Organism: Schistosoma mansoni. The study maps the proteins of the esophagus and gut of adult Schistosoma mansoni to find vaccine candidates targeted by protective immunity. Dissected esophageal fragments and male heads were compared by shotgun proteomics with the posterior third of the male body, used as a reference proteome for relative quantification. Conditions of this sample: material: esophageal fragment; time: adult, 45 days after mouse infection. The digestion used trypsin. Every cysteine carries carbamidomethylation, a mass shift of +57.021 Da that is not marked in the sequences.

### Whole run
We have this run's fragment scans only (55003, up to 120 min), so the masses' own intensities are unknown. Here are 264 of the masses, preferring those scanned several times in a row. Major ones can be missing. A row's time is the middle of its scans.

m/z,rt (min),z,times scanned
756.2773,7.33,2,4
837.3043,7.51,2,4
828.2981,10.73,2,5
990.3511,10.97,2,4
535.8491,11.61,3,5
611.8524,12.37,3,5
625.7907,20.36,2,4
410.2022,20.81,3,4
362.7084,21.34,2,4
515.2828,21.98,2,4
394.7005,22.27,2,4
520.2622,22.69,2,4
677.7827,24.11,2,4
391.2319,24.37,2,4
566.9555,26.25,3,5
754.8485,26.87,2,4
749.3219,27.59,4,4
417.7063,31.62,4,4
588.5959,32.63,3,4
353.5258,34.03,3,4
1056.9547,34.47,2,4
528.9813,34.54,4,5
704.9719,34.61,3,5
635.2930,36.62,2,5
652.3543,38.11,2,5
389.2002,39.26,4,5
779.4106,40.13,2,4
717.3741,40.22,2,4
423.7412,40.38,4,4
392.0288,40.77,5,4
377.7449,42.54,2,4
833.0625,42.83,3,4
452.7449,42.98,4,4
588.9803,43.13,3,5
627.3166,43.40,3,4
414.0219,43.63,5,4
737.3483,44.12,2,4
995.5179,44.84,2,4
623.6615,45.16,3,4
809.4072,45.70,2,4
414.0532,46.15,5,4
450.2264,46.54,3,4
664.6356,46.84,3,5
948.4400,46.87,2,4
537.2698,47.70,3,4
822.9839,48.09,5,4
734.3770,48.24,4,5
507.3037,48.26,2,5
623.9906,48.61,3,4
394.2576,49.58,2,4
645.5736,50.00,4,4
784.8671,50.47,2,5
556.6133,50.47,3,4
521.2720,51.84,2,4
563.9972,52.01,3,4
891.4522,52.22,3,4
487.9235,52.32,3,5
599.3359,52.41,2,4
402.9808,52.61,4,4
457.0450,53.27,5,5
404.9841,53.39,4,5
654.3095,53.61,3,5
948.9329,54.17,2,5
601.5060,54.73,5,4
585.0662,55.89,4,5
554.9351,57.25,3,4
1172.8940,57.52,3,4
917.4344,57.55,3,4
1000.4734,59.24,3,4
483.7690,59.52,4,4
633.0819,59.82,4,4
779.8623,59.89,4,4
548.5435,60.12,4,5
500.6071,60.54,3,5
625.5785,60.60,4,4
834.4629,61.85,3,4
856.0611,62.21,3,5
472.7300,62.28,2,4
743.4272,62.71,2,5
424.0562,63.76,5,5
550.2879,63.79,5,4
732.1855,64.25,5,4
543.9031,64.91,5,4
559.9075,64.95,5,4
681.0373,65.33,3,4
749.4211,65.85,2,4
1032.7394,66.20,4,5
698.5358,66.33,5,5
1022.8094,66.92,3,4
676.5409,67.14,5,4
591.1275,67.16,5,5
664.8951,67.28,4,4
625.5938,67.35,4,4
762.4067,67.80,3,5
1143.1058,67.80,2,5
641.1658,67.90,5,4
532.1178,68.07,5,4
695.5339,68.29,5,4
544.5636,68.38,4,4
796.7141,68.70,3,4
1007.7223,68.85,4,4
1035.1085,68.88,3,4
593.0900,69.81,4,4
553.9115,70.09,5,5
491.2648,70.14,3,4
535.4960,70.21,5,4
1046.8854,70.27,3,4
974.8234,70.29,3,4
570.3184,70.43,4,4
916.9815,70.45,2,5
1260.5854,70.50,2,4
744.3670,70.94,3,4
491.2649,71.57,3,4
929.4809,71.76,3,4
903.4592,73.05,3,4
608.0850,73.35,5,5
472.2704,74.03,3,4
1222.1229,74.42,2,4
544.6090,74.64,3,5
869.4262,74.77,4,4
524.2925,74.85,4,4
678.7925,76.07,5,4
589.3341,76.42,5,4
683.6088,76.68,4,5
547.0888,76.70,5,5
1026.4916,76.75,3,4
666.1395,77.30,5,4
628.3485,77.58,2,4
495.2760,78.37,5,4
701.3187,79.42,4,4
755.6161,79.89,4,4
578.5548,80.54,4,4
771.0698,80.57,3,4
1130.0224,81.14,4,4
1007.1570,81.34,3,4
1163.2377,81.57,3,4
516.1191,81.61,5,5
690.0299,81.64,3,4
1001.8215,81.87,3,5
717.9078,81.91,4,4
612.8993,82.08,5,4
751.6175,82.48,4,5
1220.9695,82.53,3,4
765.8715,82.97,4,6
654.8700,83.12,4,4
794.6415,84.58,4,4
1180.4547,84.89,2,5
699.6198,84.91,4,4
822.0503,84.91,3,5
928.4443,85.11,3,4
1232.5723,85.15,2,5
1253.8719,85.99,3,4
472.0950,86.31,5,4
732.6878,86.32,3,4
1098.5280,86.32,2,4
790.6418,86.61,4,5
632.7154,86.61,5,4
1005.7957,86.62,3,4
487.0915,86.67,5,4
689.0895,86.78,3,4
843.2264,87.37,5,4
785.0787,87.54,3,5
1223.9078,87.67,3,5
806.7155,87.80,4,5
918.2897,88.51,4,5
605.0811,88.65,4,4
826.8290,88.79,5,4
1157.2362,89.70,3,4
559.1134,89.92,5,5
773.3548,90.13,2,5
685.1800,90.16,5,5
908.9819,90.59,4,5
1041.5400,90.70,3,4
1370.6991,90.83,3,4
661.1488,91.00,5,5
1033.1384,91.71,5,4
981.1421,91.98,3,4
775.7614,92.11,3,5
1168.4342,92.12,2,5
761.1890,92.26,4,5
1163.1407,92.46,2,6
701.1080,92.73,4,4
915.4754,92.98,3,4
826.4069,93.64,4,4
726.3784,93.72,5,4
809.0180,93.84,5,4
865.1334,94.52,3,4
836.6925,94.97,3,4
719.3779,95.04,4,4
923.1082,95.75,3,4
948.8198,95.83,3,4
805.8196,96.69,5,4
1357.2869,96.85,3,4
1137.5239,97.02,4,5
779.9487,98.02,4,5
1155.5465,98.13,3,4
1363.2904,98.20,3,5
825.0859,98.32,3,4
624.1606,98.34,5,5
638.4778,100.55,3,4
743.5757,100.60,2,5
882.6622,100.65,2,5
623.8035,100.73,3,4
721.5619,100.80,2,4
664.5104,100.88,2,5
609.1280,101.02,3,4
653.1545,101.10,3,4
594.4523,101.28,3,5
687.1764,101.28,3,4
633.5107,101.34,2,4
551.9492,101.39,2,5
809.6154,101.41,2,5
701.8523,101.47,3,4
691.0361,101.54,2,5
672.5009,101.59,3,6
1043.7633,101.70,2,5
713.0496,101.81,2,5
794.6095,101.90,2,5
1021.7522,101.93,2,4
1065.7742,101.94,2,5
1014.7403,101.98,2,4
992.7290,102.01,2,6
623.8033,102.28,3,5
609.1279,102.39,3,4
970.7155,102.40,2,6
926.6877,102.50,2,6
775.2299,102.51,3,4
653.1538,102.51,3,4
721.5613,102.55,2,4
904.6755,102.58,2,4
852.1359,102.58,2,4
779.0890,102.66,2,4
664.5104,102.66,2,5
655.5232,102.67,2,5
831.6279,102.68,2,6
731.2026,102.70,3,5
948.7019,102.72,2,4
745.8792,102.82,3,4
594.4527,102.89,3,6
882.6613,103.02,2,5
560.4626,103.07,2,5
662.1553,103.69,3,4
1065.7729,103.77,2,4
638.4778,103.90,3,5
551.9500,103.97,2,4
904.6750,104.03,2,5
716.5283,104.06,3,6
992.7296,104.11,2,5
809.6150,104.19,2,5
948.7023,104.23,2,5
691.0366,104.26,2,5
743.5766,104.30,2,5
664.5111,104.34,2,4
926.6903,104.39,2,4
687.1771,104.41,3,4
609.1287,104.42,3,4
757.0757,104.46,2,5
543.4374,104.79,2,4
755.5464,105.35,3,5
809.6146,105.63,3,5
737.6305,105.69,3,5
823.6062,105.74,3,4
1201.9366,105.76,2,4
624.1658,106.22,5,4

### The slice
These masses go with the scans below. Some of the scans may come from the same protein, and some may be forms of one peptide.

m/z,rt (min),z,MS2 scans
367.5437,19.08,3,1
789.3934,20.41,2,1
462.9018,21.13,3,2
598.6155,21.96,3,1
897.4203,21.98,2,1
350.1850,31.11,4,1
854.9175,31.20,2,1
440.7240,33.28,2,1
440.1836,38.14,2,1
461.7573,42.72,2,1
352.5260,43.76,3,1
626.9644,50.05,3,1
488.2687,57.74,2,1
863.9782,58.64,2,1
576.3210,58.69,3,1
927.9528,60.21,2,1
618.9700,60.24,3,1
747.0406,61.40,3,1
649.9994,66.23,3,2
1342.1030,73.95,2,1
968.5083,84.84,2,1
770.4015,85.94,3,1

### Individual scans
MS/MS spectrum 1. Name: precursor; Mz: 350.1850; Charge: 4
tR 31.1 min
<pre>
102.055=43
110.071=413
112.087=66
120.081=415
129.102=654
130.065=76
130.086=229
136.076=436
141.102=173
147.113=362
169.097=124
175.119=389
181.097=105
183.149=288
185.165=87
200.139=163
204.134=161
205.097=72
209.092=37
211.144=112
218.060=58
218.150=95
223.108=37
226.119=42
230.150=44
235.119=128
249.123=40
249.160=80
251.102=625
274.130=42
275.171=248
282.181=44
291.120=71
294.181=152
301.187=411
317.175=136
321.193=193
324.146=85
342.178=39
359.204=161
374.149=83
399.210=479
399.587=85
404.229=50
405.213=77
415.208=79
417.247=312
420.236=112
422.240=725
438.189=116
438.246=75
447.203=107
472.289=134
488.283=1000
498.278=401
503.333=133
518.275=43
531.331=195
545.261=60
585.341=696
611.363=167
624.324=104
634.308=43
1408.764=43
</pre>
Proposed peptide: TKGCVINWHPGK selected as M+1
Assignment confidence: confident
Explained peaks:
  129.102 y(1)-18
  110.071 H immonium
  301.187 y(3)
  147.113 y(1)
  130.086 y(1)-17
  204.134 y(2)
  420.236 y(4)-18
  447.203 b(4)
  624.324 y(5)
  438.246 y(4)
  230.150 b(2)

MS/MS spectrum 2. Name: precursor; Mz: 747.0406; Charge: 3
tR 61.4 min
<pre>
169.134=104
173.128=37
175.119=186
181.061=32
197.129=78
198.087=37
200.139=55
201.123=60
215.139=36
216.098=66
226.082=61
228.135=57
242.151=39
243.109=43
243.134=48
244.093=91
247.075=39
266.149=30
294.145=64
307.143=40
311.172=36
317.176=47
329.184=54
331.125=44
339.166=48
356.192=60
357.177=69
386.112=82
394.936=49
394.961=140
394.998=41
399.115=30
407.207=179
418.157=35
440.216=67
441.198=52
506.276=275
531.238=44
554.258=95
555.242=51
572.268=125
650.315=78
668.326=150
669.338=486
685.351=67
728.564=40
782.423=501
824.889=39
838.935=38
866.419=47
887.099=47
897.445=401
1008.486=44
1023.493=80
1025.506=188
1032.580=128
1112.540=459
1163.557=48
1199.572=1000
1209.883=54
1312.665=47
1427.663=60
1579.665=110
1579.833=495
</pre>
Proposed peptide: QSIENLQNLSSQDLYVTMR
Assignment confidence: confident
Explained peaks:
  1199.572 y(10)
  782.423 y(6)
  669.338 y(5)
  1112.540 y(9)
  897.445 y(7)
  506.276 y(4)
  1025.506 y(8)
  175.119 y(1)
  407.207 y(3)
  668.326 b(6)-17
  572.268 b(5)
  554.258 b(5)-18
  244.093 internal EN
  357.177 internal IEN
  440.216 b(4)-18
  685.351 b(6)
  216.098 b(2)
  226.082 internal EN-18
  356.192 internal NLQ
  201.123 internal SI
  228.135 internal NL
  200.139 internal NL-28
  329.184 b(3)
  441.198 b(4)-17
  555.242 b(5)-17
  339.166 internal IEN-18
  243.134 internal IE
  1312.665 y(11)
  1008.486 y(8)-17
  331.125 internal SQD
  243.109 internal QN
  242.151 internal LQ
  198.087 b(2)-18
  173.128 internal SI-28
  215.139 internal IE-28
  311.172 b(3)-18
  418.157 internal SSQD

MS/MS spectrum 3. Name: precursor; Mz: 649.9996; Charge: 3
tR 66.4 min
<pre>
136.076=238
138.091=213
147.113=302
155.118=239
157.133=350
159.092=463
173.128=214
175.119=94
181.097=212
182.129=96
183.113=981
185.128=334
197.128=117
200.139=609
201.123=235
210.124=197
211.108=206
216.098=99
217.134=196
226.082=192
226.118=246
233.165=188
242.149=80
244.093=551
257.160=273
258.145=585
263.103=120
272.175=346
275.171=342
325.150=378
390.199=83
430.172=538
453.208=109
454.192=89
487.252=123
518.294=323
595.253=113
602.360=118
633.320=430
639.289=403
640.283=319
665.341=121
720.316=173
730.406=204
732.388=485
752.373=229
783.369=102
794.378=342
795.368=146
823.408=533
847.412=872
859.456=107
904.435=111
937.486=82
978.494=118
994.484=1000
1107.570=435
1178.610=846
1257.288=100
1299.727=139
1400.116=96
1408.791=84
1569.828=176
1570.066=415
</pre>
Proposed peptide: QVNEWIALFDVDKDQK
Assignment confidence: confident
Explained peaks:
  994.484 y(8)
  847.412 y(7)
  1178.610 y(10)
  200.139 a(2)
  258.145 y(2)-17
  244.093 internal NE
  430.172 internal NEW
  823.408 b(7)-18
  732.388 y(6)
  159.092 W immonium
  1107.570 y(9)
  633.320 y(5)
  639.289 b(5)-18
  325.150 b(3)-17
  157.133 internal IA-28
  275.171 y(2)
  185.128 internal IA
  518.294 y(4)
  147.113 y(1)
  257.160 y(2)-18
  752.373 b(6)-18
  138.091 y(2)^2+
  211.108 b(2)-17
  210.124 b(2)-18
  226.082 internal NE-18
  263.103 internal FD
  453.208 b(4)-18
  216.098 internal NE-28
  454.192 b(4)-17
  390.199 y(3)
  937.486 b(8)-17

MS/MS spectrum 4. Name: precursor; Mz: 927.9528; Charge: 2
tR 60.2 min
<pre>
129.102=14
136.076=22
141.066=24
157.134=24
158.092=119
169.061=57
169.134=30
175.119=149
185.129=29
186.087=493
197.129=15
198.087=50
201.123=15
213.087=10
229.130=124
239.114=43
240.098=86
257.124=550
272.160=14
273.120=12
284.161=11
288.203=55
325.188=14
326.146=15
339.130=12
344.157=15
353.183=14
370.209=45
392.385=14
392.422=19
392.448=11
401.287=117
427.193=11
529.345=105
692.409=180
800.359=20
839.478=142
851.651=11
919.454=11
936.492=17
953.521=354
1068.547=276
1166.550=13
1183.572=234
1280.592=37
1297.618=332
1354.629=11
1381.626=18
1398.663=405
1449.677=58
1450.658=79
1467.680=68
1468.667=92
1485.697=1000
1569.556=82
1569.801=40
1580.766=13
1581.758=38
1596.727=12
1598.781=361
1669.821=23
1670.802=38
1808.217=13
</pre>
Proposed peptide: NAALSTNDDNFYQLIR
Assignment confidence: confident
Explained peaks:
  1485.697 y(12)
  257.124 b(3)
  186.087 b(2)
  1398.663 y(11)
  1598.781 y(13)
  953.521 y(7)
  1297.618 y(10)
  1068.547 y(8)
  1183.572 y(9)
  692.409 y(5)
  175.119 y(1)
  839.478 y(6)
  229.130 a(3)
  158.092 a(2)
  401.287 y(3)
  529.345 y(4)
  1468.667 y(12)-17
  240.098 b(3)-17
  1467.680 y(12)-18
  169.061 b(2)-17
  288.203 y(2)
  370.209 b(4)
  239.114 b(3)-18
  1581.758 y(13)-17
  1280.592 y(10)-17
  185.129 internal AL
  157.134 internal AL-28
  1669.821 y(14)
  136.076 Y immonium
  1381.626 y(11)-17
  936.492 y(7)-17
  201.123 internal LS
  272.160 internal ALS
  353.183 b(4)-17
  1580.766 y(13)-18
  1166.550 y(9)-17

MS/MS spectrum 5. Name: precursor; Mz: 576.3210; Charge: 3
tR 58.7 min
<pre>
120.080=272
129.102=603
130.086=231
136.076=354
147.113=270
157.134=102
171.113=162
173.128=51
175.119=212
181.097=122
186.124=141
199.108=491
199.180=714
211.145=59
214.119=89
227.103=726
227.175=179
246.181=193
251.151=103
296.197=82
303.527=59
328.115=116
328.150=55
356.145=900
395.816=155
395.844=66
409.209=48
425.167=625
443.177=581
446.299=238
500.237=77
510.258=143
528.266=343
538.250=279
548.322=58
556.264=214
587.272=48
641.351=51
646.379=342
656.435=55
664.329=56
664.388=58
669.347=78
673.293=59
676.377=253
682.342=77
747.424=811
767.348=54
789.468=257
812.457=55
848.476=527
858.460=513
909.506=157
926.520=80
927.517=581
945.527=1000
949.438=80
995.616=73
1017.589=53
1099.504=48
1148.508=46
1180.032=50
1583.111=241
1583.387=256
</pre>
Proposed peptide: LLPEESIPTTAESLVK
Assignment confidence: confident
Explained peaks:
  945.527 y(9)
  356.145 internal PEE
  747.424 y(7)
  199.180 a(2)
  129.102 y(1)-18
  443.177 internal PEES
  927.517 y(9)-18
  848.476 y(8)
  646.379 y(6)
  147.113 y(1)
  446.299 y(4)
  130.086 y(1)-17
  556.264 internal PEESI
  246.181 y(2)
  227.175 b(2)
  669.347 b(6)
  500.237 internal PTTAE
  641.351 a(6)
  587.272 internal PTTAES

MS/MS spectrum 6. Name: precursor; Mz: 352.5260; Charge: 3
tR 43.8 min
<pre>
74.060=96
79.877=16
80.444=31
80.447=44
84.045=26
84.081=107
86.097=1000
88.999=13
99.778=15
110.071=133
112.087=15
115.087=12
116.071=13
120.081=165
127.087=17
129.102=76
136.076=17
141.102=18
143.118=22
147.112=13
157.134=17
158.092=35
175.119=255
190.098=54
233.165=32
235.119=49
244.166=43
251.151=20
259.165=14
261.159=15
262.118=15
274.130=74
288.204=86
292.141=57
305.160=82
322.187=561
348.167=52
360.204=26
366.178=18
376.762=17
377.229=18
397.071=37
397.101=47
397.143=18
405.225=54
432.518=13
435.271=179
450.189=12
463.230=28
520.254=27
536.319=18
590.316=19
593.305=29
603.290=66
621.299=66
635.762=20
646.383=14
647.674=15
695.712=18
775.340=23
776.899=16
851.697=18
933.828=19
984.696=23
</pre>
Proposed peptide: GPHLDTLFR
Assignment confidence: confident
Explained peaks:
  86.097 L/I immonium
  322.187 y(2)
  175.119 y(1)
  435.271 y(3)
  120.081 F immonium
  110.071 H immonium
  74.060 T immonium
  305.160 y(2)-17
  274.130 b(3)-18
  621.299 b(6)
  603.290 b(6)-18
  292.141 b(3)
  405.225 b(4)
  235.119 internal PH
  158.092 y(1)-17
  233.165 internal LF-28
  593.305 a(6)
  463.230 internal PHLD
  520.254 b(5)
  251.151 internal HL
  536.319 y(4)
  366.178 internal HLD
  377.229 a(4)
  127.087 a(2)
  112.087 R-17 immonium
  261.159 internal LF

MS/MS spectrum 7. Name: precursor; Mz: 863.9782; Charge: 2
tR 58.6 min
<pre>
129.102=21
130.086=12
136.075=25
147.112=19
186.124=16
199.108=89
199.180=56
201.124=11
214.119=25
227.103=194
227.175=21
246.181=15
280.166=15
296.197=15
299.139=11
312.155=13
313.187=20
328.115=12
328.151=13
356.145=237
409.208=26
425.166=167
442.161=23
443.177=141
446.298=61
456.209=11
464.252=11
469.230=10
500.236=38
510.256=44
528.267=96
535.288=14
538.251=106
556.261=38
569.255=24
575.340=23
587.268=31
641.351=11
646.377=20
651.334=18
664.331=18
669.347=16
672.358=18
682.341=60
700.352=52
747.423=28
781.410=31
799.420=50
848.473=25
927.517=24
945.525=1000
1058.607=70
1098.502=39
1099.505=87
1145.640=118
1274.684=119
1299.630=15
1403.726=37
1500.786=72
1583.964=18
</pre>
The same neutral mass as scan 5, in a different charge state and at about the same time. The peaks in common include scan 5's b(6), y(1), y(2), y(4), y(6), y(7), y(8) and y(9).
Proposed peptide: LLPEESIPTTAESLVK
Assignment confidence: confident
Explained peaks:
  945.525 y(9)
  356.145 internal PEE
  227.103 internal PE
  443.177 internal PEES
  1274.684 y(12)
  1145.640 y(11)
  199.108 internal PT
  1500.786 y(14)
  1058.607 y(10)
  446.298 y(4)
  199.180 a(2)
  556.261 internal PEESI
  500.236 internal PTTAE
  1403.726 y(13)
  587.268 internal PTTAES
  747.423 y(7)
  848.473 y(8)
  927.517 y(9)-18
  575.340 y(5)
  129.102 y(1)-18
  227.175 b(2)
  646.377 y(6)
  147.112 y(1)
  651.334 b(6)-18
  669.347 b(6)
  246.181 y(2)
  130.086 y(1)-17
  201.124 internal SI
  641.351 a(6)
  469.230 internal LPEE

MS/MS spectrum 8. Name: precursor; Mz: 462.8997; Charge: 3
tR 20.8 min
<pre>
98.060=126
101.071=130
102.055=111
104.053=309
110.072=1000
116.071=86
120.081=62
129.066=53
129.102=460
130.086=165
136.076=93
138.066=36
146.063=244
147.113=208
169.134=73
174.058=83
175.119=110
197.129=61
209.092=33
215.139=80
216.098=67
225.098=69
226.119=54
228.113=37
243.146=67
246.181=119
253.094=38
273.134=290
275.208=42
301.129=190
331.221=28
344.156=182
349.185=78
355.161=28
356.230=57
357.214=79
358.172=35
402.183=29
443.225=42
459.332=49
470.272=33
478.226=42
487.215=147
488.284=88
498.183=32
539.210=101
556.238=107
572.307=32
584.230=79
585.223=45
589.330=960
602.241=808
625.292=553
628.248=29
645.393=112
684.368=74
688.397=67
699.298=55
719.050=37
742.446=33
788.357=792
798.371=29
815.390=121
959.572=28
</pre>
Proposed peptide: NKDEDPVTNQVK
Assignment confidence: confident
Explained peaks:
  589.330 y(5)
  602.241 b(5)
  129.102 y(1)-18
  147.113 y(1)
  344.156 internal TNQ
  130.086 y(1)-17
  487.215 b(4)
  101.071 Q immonium
  246.181 y(2)
  102.055 E immonium
  488.284 y(4)
  357.214 y(3)-17
  584.230 b(5)-18
  243.146 b(2)
  688.397 y(6)
  356.230 y(3)-18
  699.298 b(6)
  226.119 b(2)-17
  585.223 b(5)-17
  443.225 internal VTNQ
  358.172 b(3)
  470.272 y(4)-18
  572.307 y(5)-17
  798.371 b(7)

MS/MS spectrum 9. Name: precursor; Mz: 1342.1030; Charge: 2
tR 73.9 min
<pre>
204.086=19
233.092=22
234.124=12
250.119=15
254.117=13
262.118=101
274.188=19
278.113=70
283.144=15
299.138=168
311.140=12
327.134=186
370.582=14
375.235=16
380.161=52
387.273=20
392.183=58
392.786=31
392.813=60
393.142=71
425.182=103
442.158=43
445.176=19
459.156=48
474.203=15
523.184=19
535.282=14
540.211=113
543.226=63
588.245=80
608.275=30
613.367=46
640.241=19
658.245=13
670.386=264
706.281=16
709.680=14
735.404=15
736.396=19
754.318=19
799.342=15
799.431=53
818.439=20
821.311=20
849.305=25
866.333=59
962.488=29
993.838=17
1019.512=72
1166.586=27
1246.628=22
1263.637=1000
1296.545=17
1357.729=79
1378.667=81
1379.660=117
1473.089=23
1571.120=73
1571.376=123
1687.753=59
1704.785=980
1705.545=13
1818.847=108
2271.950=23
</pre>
Proposed peptide: YYFNYDIPNDDPFGYEGPEIVR
Assignment confidence: confident
Explained peaks:
  1263.637 y(11)
  1704.785 y(15)
  670.386 y(6)
  327.134 b(2)
  299.138 a(2)
  1379.660 y(12) iso1
  540.211 internal FNYD
  425.182 internal YFN
  262.118 internal FN
  1378.667 y(12)
  588.245 b(4)
  1019.512 y(9)
  393.142 internal NYD
  278.113 internal NY
  1687.753 y(15)-17
  866.333 b(6)
  392.183 internal YDI
  799.431 y(7)
  613.367 y(5)
  442.158 internal PNDD
  962.488 y(8)
  1166.586 y(10)
  849.305 b(6)-17
  387.273 y(3)
  274.188 y(2)
  283.144 internal YF-28
  474.203 b(3)
  250.119 internal NY-28
  234.124 internal FN-28
  311.140 internal YF

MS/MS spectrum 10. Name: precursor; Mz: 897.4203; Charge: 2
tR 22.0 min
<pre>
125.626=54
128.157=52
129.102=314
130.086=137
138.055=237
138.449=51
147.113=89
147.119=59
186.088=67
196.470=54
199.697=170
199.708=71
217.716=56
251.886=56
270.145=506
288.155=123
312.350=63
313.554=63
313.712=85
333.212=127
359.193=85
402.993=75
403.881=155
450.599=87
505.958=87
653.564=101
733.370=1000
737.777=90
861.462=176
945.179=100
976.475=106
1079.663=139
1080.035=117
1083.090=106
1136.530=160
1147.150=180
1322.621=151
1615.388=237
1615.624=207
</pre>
Proposed peptide: SSLANANCDKPSSESVK
Assignment confidence: confident
Explained peaks:
  733.370 y(7)
  270.145 b(3)-18
  129.102 y(1)-18
  861.462 y(8)
  1136.530 y(10)
  130.086 y(1)-17
  333.212 y(3)
  288.155 b(3)
  976.475 y(9)
  147.113 y(1)
  359.193 b(4)
  186.088 internal AN

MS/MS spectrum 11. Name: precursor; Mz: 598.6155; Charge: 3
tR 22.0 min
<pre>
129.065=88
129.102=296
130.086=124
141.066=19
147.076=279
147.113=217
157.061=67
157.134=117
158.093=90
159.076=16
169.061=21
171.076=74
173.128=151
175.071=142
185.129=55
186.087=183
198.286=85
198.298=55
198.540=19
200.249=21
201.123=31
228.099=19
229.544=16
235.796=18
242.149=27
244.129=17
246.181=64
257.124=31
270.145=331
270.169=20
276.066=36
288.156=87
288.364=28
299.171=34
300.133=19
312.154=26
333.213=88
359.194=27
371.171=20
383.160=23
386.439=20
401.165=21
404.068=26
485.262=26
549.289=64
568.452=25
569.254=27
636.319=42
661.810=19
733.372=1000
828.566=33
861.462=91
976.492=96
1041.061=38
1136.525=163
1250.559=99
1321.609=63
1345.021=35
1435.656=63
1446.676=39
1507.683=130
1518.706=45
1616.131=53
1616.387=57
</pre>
The same neutral mass as scan 10, in a different charge state and at about the same time. Recurring here: that scan's b(3), b(4), y(1), y(3), y(7), y(8), y(9) and y(10).
Proposed peptide: SSLANANCDKPSSESVK
Assignment confidence: confident
Explained peaks:
  733.372 y(7)
  270.145 b(3)-18
  129.102 y(1)-18
  147.076 a(2)
  147.113 y(1)
  186.087 internal AN
  1136.525 y(10)
  173.128 internal SL-28
  175.071 b(2)
  130.086 y(1)-17
  157.134 internal LA-28
  1250.559 y(11)
  976.492 y(9)
  861.462 y(8)
  158.093 internal AN-28
  333.213 y(3)
  288.156 b(3)
  157.061 b(2)-18
  246.181 y(2)
  549.289 y(5)
  1435.656 y(13)
  1321.609 y(12)
  185.129 internal LA
  636.319 y(6)
  276.066 internal CD
  299.171 internal LAN
  257.124 internal ANA
  201.123 internal SL
  359.194 b(4)
  401.165 internal PSSE
  244.129 internal DK

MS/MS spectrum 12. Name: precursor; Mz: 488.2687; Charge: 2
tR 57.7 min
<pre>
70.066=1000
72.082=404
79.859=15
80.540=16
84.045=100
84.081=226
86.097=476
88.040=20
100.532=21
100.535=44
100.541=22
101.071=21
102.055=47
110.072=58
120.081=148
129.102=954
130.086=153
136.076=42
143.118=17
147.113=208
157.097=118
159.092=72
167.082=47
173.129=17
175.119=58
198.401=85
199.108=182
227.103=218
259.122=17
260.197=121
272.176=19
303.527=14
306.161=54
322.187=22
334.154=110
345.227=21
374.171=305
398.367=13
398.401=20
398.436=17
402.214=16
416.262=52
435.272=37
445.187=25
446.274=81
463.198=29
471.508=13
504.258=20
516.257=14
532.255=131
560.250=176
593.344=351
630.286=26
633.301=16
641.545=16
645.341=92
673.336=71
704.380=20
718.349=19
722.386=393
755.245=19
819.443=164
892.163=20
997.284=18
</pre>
Proposed peptide: GVPEFWLK
Assignment confidence: confident
Explained peaks:
  70.066 P immonium
  129.102 a(2)
  86.097 L/I immonium
  72.082 V immonium
  722.386 y(5)
  593.344 y(4)
  374.171 internal PEF
  84.081 K-17 immonium
  227.103 internal PE
  147.113 y(1)
  199.108 internal PE-28
  560.250 internal PEFW
  819.443 y(6)
  130.086 y(1)-17
  120.081 F immonium
  260.197 y(2)
  157.097 b(2)
  334.154 internal FW
  84.045 E-18 immonium
  446.274 y(3)
  159.092 W immonium
  673.336 internal PEFWL
  306.161 internal FW-28
  102.055 E immonium
  463.198 internal EFW
  445.187 internal EFW-18
  704.380 y(5)-18

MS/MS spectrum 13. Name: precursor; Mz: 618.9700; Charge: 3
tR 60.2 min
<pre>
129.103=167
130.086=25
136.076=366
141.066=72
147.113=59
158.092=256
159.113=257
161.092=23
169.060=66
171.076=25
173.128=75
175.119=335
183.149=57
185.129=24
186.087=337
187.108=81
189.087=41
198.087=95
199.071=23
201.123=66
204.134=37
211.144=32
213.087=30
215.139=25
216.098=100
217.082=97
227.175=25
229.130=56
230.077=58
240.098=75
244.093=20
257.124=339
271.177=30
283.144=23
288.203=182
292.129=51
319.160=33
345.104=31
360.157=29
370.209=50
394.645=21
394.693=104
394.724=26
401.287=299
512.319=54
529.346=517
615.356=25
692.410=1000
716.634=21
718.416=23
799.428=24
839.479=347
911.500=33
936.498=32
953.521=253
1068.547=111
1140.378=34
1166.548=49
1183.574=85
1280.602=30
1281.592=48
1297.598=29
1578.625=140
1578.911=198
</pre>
Same neutral mass as scan 4, in a different charge state and at about the same time. The peaks in common include that scan's y(2), y(3), y(4), y(5), y(6), y(7), y(8) and y(9).
Proposed peptide: NAALSTNDDNFYQLIR
Assignment confidence: confident
Explained peaks:
  692.410 y(5)
  529.346 y(4)
  136.076 Y immonium
  839.479 y(6)
  257.124 b(3)
  186.087 b(2)
  175.119 y(1)
  401.287 y(3)
  158.092 a(2)
  953.521 y(7)
  288.203 y(2)
  1068.547 y(8)
  216.098 internal TN
  198.087 internal TN-18
  1183.574 y(9)
  173.128 internal LS-28
  240.098 b(3)-17
  169.060 b(2)-17
  201.123 internal LS
  230.077 internal ND
  229.130 a(3)
  512.319 y(4)-17
  292.129 internal YQ
  370.209 b(4)
  1166.548 y(9)-17
  189.087 internal ST
  936.498 y(7)-17
  345.104 internal NDD
  271.177 y(2)-17
  1280.602 y(10)-17
  171.076 internal ST-18
  227.175 internal LI
  185.129 internal AL
  161.092 internal ST-28

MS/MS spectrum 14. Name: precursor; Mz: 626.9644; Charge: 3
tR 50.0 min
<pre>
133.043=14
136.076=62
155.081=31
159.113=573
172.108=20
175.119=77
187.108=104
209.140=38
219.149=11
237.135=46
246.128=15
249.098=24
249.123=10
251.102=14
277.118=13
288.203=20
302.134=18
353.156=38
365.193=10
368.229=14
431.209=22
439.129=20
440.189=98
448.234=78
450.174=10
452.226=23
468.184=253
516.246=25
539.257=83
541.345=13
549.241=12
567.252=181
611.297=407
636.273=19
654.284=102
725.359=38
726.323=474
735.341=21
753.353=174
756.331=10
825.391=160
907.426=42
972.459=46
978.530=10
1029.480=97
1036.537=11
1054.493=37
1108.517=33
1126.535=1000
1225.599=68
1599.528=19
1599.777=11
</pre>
Proposed peptide: SVDSQHVPGFVDYCLR
Assignment confidence: confident
Explained peaks:
  1126.535 y(9)
  159.113 a(2)
  726.323 y(5)
  611.297 y(4)
  468.184 internal DSQH
  753.353 b(7)
  825.391 y(6)
  187.108 b(2)
  654.284 b(6)
  1029.480 y(8)
  448.234 y(3)
  175.119 y(1)
  1225.599 y(10)
  136.076 Y immonium
  237.135 internal HV
  972.459 y(7)
  907.426 b(9)
  353.156 internal SQH
  209.140 internal HV-28
  725.359 a(7)
  1054.493 b(10)
  1108.517 y(9)-18
  155.081 internal PG
  516.246 internal PGFVD
  452.226 internal SQHV
  431.209 y(3)-17
  735.341 b(7)-18
  288.203 y(2)
  439.129 internal DYC
  636.273 b(6)-18
  302.134 b(3)
  133.043 C(cam) immonium
  365.193 internal QHV

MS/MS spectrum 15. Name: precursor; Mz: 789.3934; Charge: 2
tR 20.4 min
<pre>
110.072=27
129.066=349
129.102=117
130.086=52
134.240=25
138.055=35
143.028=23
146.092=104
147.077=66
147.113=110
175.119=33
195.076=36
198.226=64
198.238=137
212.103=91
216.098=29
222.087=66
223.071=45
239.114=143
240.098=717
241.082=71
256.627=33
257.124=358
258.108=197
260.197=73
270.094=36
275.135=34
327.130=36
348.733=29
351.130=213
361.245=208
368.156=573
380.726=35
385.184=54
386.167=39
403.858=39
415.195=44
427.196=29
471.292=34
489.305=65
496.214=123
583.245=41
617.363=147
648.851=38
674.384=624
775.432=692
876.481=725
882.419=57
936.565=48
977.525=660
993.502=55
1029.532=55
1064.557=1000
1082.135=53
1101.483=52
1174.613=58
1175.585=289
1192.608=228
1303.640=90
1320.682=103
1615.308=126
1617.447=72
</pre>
Proposed peptide: EQQQSTTTGGAQTLK
Assignment confidence: confident
Explained peaks:
  1064.557 y(11)
  876.481 y(9)
  240.098 b(2)-18
  775.432 y(8)
  977.525 y(10)
  674.384 y(7)
  368.156 b(3)-18
  257.124 internal QQ
  129.066 internal GA
  1175.585 y(12)-17
  1192.608 y(12)
  361.245 y(3)
  258.108 b(2)
  617.363 y(6)
  496.214 b(4)-18
  129.102 y(1)-18
  147.113 y(1)
  1320.682 y(13)
  1303.640 y(13)-17
  260.197 y(2)
  241.082 b(2)-17
  489.305 y(4)
  1174.613 y(12)-18
  385.184 internal QQQ
  130.086 y(1)-17
  583.245 b(5)-18
  386.167 b(3)
  471.292 y(4)-18
  216.098 internal QS

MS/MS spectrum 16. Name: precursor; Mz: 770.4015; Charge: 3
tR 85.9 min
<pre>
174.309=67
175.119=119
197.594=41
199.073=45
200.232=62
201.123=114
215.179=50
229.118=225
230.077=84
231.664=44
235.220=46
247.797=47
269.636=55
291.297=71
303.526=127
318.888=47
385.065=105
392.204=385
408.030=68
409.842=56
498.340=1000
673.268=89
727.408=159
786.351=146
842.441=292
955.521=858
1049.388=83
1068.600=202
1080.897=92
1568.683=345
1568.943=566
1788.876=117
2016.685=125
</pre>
Proposed peptide: VEEADELIDNLIIDNDPILR
Assignment confidence: probable
Explained peaks:
  498.340 y(4)
  955.521 y(8)
  842.441 y(7)
  229.118 b(2)
  1068.600 y(9)
  727.408 y(6)
  786.351 b(7)
  175.119 y(1)
  201.123 a(2)
  673.268 b(6)
  230.077 internal DN

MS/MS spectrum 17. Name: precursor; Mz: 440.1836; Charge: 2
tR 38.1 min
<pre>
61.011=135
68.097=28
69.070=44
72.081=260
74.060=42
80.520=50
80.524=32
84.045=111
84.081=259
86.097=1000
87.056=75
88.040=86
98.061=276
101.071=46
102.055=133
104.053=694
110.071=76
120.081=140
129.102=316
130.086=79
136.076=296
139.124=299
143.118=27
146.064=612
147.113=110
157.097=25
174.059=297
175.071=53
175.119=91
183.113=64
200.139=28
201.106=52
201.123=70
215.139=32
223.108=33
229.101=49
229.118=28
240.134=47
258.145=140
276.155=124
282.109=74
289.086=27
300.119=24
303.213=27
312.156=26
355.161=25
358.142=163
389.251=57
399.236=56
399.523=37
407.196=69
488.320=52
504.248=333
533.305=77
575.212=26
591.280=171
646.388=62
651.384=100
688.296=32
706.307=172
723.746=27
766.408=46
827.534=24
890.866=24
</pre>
Proposed peptide: [+42.0106]-MDSPMEK
Assignment confidence: confident
Explained peaks:
  104.053 M immonium
  146.064 a(1)
  504.248 y(4)
  129.102 y(1)-18
  174.059 b(1)
  84.081 K-17 immonium
  706.307 y(6)
  591.280 y(5)
  358.142 internal PME
  258.145 y(2)-18
  102.055 E immonium
  276.155 y(2)
  84.045 E-18 immonium
  147.113 y(1)
  88.040 D immonium
  130.086 y(1)-17
  282.109 internal DSP-18
  407.196 y(3)
  688.296 y(6)-18
  289.086 b(2)
  300.119 internal DSP

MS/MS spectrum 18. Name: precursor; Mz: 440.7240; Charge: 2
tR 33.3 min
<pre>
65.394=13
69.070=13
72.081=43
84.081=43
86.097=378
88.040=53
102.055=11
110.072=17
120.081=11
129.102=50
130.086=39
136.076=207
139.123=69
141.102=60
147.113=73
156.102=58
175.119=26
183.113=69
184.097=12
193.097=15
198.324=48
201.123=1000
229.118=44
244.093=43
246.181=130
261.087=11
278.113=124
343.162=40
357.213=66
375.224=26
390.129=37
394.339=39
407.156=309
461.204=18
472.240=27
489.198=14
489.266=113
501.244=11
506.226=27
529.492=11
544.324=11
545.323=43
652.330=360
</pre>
Proposed peptide: DIYNEVK
Assignment confidence: confident
Explained peaks:
  201.123 a(2)
  86.097 L/I immonium
  652.330 y(5)
  407.156 internal YNE
  136.076 Y immonium
  246.181 y(2)
  278.113 internal YN
  489.266 y(4)
  147.113 y(1)
  357.213 y(3)-18
  88.040 a(1)
  129.102 y(1)-18
  229.118 b(2)
  84.081 K-17 immonium
  72.081 V immonium
  244.093 internal NE
  343.162 internal NEV
  130.086 y(1)-17
  472.240 y(4)-17
  506.226 b(4)
  375.224 y(3)
  489.198 b(4)-17
  102.055 E immonium

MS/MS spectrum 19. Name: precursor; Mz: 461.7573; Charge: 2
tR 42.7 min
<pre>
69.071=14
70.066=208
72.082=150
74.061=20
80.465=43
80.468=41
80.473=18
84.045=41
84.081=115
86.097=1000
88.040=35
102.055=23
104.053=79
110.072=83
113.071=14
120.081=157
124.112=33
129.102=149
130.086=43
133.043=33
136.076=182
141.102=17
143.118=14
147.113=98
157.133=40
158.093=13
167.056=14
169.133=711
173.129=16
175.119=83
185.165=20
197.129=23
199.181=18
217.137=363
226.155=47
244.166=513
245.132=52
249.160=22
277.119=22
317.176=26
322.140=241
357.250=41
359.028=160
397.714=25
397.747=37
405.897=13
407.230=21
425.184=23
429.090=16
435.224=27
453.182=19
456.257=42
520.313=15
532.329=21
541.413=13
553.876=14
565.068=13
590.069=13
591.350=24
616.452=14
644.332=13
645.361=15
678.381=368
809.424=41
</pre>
Proposed peptide: LMSAYLPK
Assignment confidence: confident
Explained peaks:
  86.097 L/I immonium
  244.166 y(2)
  678.381 y(6)
  217.137 a(2)
  322.140 internal SAY
  70.066 P immonium
  136.076 Y immonium
  129.102 y(1)-18
  84.081 K-17 immonium
  147.113 y(1)
  104.053 M immonium
  245.132 b(2)
  226.155 y(2)-18
  130.086 y(1)-17
  357.250 y(3)
  809.424 y(7)
  435.224 internal SAYL
  591.350 y(5)
  453.182 internal MSAY
  520.313 y(4)

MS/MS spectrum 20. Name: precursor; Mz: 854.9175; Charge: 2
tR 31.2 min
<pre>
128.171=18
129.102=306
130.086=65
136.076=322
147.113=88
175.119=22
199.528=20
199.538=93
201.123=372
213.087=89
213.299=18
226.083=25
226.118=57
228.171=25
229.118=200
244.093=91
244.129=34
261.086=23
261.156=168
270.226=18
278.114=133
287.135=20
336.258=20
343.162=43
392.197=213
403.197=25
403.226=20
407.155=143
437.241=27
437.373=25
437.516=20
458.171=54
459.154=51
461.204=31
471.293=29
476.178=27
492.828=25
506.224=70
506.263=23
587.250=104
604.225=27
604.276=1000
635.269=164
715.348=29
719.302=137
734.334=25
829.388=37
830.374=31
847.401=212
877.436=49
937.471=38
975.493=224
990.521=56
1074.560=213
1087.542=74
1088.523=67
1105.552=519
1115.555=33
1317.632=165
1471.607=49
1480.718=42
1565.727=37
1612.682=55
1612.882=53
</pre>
Compared with scan 18, this peptide measures about 828.39 Da heavier. Shared peaks include scan 18's b(2), b(4) and y(1). Shifted by that mass: that scan's y(2) to 1074.560 (y(9) here), y(5) to 1480.718 (y(12) here).
Proposed peptide: DIYNEVKKDPDMNK
Assignment confidence: confident
Explained peaks:
  604.276 y(5)
  1105.552 b(9)
  201.123 a(2)
  136.076 Y immonium
  129.102 y(1)-18
  975.493 y(8)
  392.197 y(3)
  1074.560 y(9)
  847.401 y(7)
  229.118 b(2)
  261.156 y(2)
  1317.632 b(11)
  635.269 b(5)
  407.155 internal YNE
  719.302 y(6)
  278.114 internal YN
  587.250 y(5)-17
  244.093 internal NE
  213.087 internal DP
  147.113 y(1)
  1087.542 b(9)-18
  506.224 b(4)
  1088.523 b(9)-17
  130.086 y(1)-17
  990.521 b(8)
  458.171 internal PDMN
  459.154 internal DPDM
  343.162 internal NEV
  1480.718 y(12)
  829.388 y(7)-18
  244.129 y(2)-17
  830.374 y(7)-17
  471.293 internal VKKD
  228.171 internal VK
  226.083 internal NE-18
  734.334 b(6)

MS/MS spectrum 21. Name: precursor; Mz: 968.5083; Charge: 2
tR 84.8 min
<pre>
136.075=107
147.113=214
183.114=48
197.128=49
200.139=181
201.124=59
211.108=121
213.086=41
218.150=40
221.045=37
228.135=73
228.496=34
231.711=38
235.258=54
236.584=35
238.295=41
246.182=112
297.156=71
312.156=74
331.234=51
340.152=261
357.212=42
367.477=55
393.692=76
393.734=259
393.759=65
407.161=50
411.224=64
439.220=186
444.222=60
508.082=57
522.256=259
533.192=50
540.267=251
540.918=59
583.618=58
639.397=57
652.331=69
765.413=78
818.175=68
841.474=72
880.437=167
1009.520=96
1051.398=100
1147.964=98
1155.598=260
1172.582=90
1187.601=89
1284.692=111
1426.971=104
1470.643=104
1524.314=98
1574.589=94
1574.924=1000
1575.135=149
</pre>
Against scan 18, this peptide measures about 1055.57 Da heavier. The peaks in common include that scan's y(1), y(2) and y(5). Shifted by that mass: scan 18's b(2) to 1284.692 (b(11) here).
Proposed peptide: [-17.0265]-QVEVTQLFKDIYNEVK
Assignment confidence: confident
Explained peaks:
  340.152 b(3)
  1155.598 y(9)
  522.256 b(5)-18
  540.267 b(5)
  147.113 y(1)
  439.220 b(4)
  880.437 y(7)
  211.108 b(2)
  246.182 y(2)
  1284.692 b(11)
  136.075 Y immonium
  765.413 y(6)
  312.156 a(3)
  652.331 y(5)
  411.224 a(4)
  183.114 a(2)
  357.212 y(3)-18

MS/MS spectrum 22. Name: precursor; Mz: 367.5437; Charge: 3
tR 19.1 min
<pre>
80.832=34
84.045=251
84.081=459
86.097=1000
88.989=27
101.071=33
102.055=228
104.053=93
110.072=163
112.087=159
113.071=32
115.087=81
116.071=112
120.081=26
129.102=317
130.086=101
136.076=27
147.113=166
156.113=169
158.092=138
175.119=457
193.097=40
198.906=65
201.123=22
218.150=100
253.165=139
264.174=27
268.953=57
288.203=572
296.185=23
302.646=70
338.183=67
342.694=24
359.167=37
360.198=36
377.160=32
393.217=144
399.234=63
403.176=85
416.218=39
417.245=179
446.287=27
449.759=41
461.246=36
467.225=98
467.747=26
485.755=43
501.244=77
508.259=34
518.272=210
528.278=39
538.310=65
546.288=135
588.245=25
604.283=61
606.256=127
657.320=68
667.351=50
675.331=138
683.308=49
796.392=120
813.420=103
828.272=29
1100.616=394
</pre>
Proposed peptide: RLEREIER
Assignment confidence: probable
Explained peaks:
  86.097 L/I immonium
  175.119 y(1)
  1100.616 precursor
  84.045 E-18 immonium
  102.055 E immonium
  417.245 y(3)
  112.087 R-17 immonium
  253.165 b(2)-17
  158.092 y(1)-17
  546.288 y(4)
  813.420 y(6)-18
  538.310 b(4)-17
  399.234 b(3)
  667.351 b(5)-17
  416.218 y(6)^2+
  528.278 y(4)-18
  342.694 b(5)^2+

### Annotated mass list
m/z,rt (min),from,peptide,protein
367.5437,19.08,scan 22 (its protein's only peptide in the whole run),RLEREIER,Putative goodpasture antigen-binding protein (A0A3Q0KT36) (rests on one peptide)
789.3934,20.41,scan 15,EQQQSTTTGGAQTLK,26S proteasome non-ATPase regulatory subunit 1 (A0A5K4FCI3)
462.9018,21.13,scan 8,NKDEDPVTNQVK,Pentatricopeptide repeat-containing protein (A0A3Q0KQE9)
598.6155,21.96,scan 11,SSLANANCDKPSSESVK,Pentatricopeptide repeat-containing protein (A0A3Q0KQE9)
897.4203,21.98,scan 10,SSLANANCDKPSSESVK,Pentatricopeptide repeat-containing protein (A0A3Q0KQE9)
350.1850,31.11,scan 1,TKGCVINWHPGK selected as M+1,Nucleosome assembly protein (A0A5K4F8R8)
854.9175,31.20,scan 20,DIYNEVKKDPDMNK,SM21.7
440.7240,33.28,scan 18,DIYNEVK,SM21.7
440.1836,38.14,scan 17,[+42.0106]-MDSPMEK,SM21.7
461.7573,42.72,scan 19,LMSAYLPK,26S proteasome non-ATPase regulatory subunit 1 (A0A5K4FCI3)
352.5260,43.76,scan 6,GPHLDTLFR,Pentatricopeptide repeat-containing protein (A0A3Q0KQE9)
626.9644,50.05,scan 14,SVDSQHVPGFVDYCLR,Pentatricopeptide repeat-containing protein (A0A3Q0KQE9)
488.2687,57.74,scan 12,GVPEFWLK,Nucleosome assembly protein (A0A5K4F8R8)
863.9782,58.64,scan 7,LLPEESIPTTAESLVK,Pentatricopeptide repeat-containing protein (A0A3Q0KQE9)
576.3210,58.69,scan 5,LLPEESIPTTAESLVK,Pentatricopeptide repeat-containing protein (A0A3Q0KQE9)
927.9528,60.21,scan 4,NAALSTNDDNFYQLIR,Pentatricopeptide repeat-containing protein (A0A3Q0KQE9)
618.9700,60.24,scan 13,NAALSTNDDNFYQLIR,Pentatricopeptide repeat-containing protein (A0A3Q0KQE9)
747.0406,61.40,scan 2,QSIENLQNLSSQDLYVTMR,Pentatricopeptide repeat-containing protein (A0A3Q0KQE9)
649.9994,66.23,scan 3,QVNEWIALFDVDKDQK,SM21.7
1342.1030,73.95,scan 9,YYFNYDIPNDDPFGYEGPEIVR,Nucleosome assembly protein (A0A5K4F8R8)
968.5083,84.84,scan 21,[-17.0265]-QVEVTQLFKDIYNEVK,SM21.7
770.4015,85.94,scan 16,VEEADELIDNLIIDNDPILR,26S proteasome non-ATPase regulatory subunit 1 (A0A5K4FCI3)

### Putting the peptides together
- Scans 1, 9 and 12: 3 peptides of Nucleosome assembly protein (A0A5K4F8R8). These scans cover residues 140-147 and 206-239 of its 386 residues.
- Scans 2, 4, 5, 6, 7, 8, 10, 11, 13 and 14: 7 peptides of Pentatricopeptide repeat-containing protein (A0A3Q0KQE9). These scans cover residues 626-653, 721-765 and 844-875 of its 932 residues.
- Scans 3, 17, 18, 20 and 21: 5 peptides of Antigen Sm21.7 (SM21.7, P32070). These scans cover residues 1-7, 41-56 and 107-129 of its 184 residues.
- Scans 15, 16 and 19: 3 peptides of 26S proteasome non-ATPase regulatory subunit 1 (A0A5K4FCI3). These scans cover residues 471-478, 611-630 and 902-916 of its 1240 residues.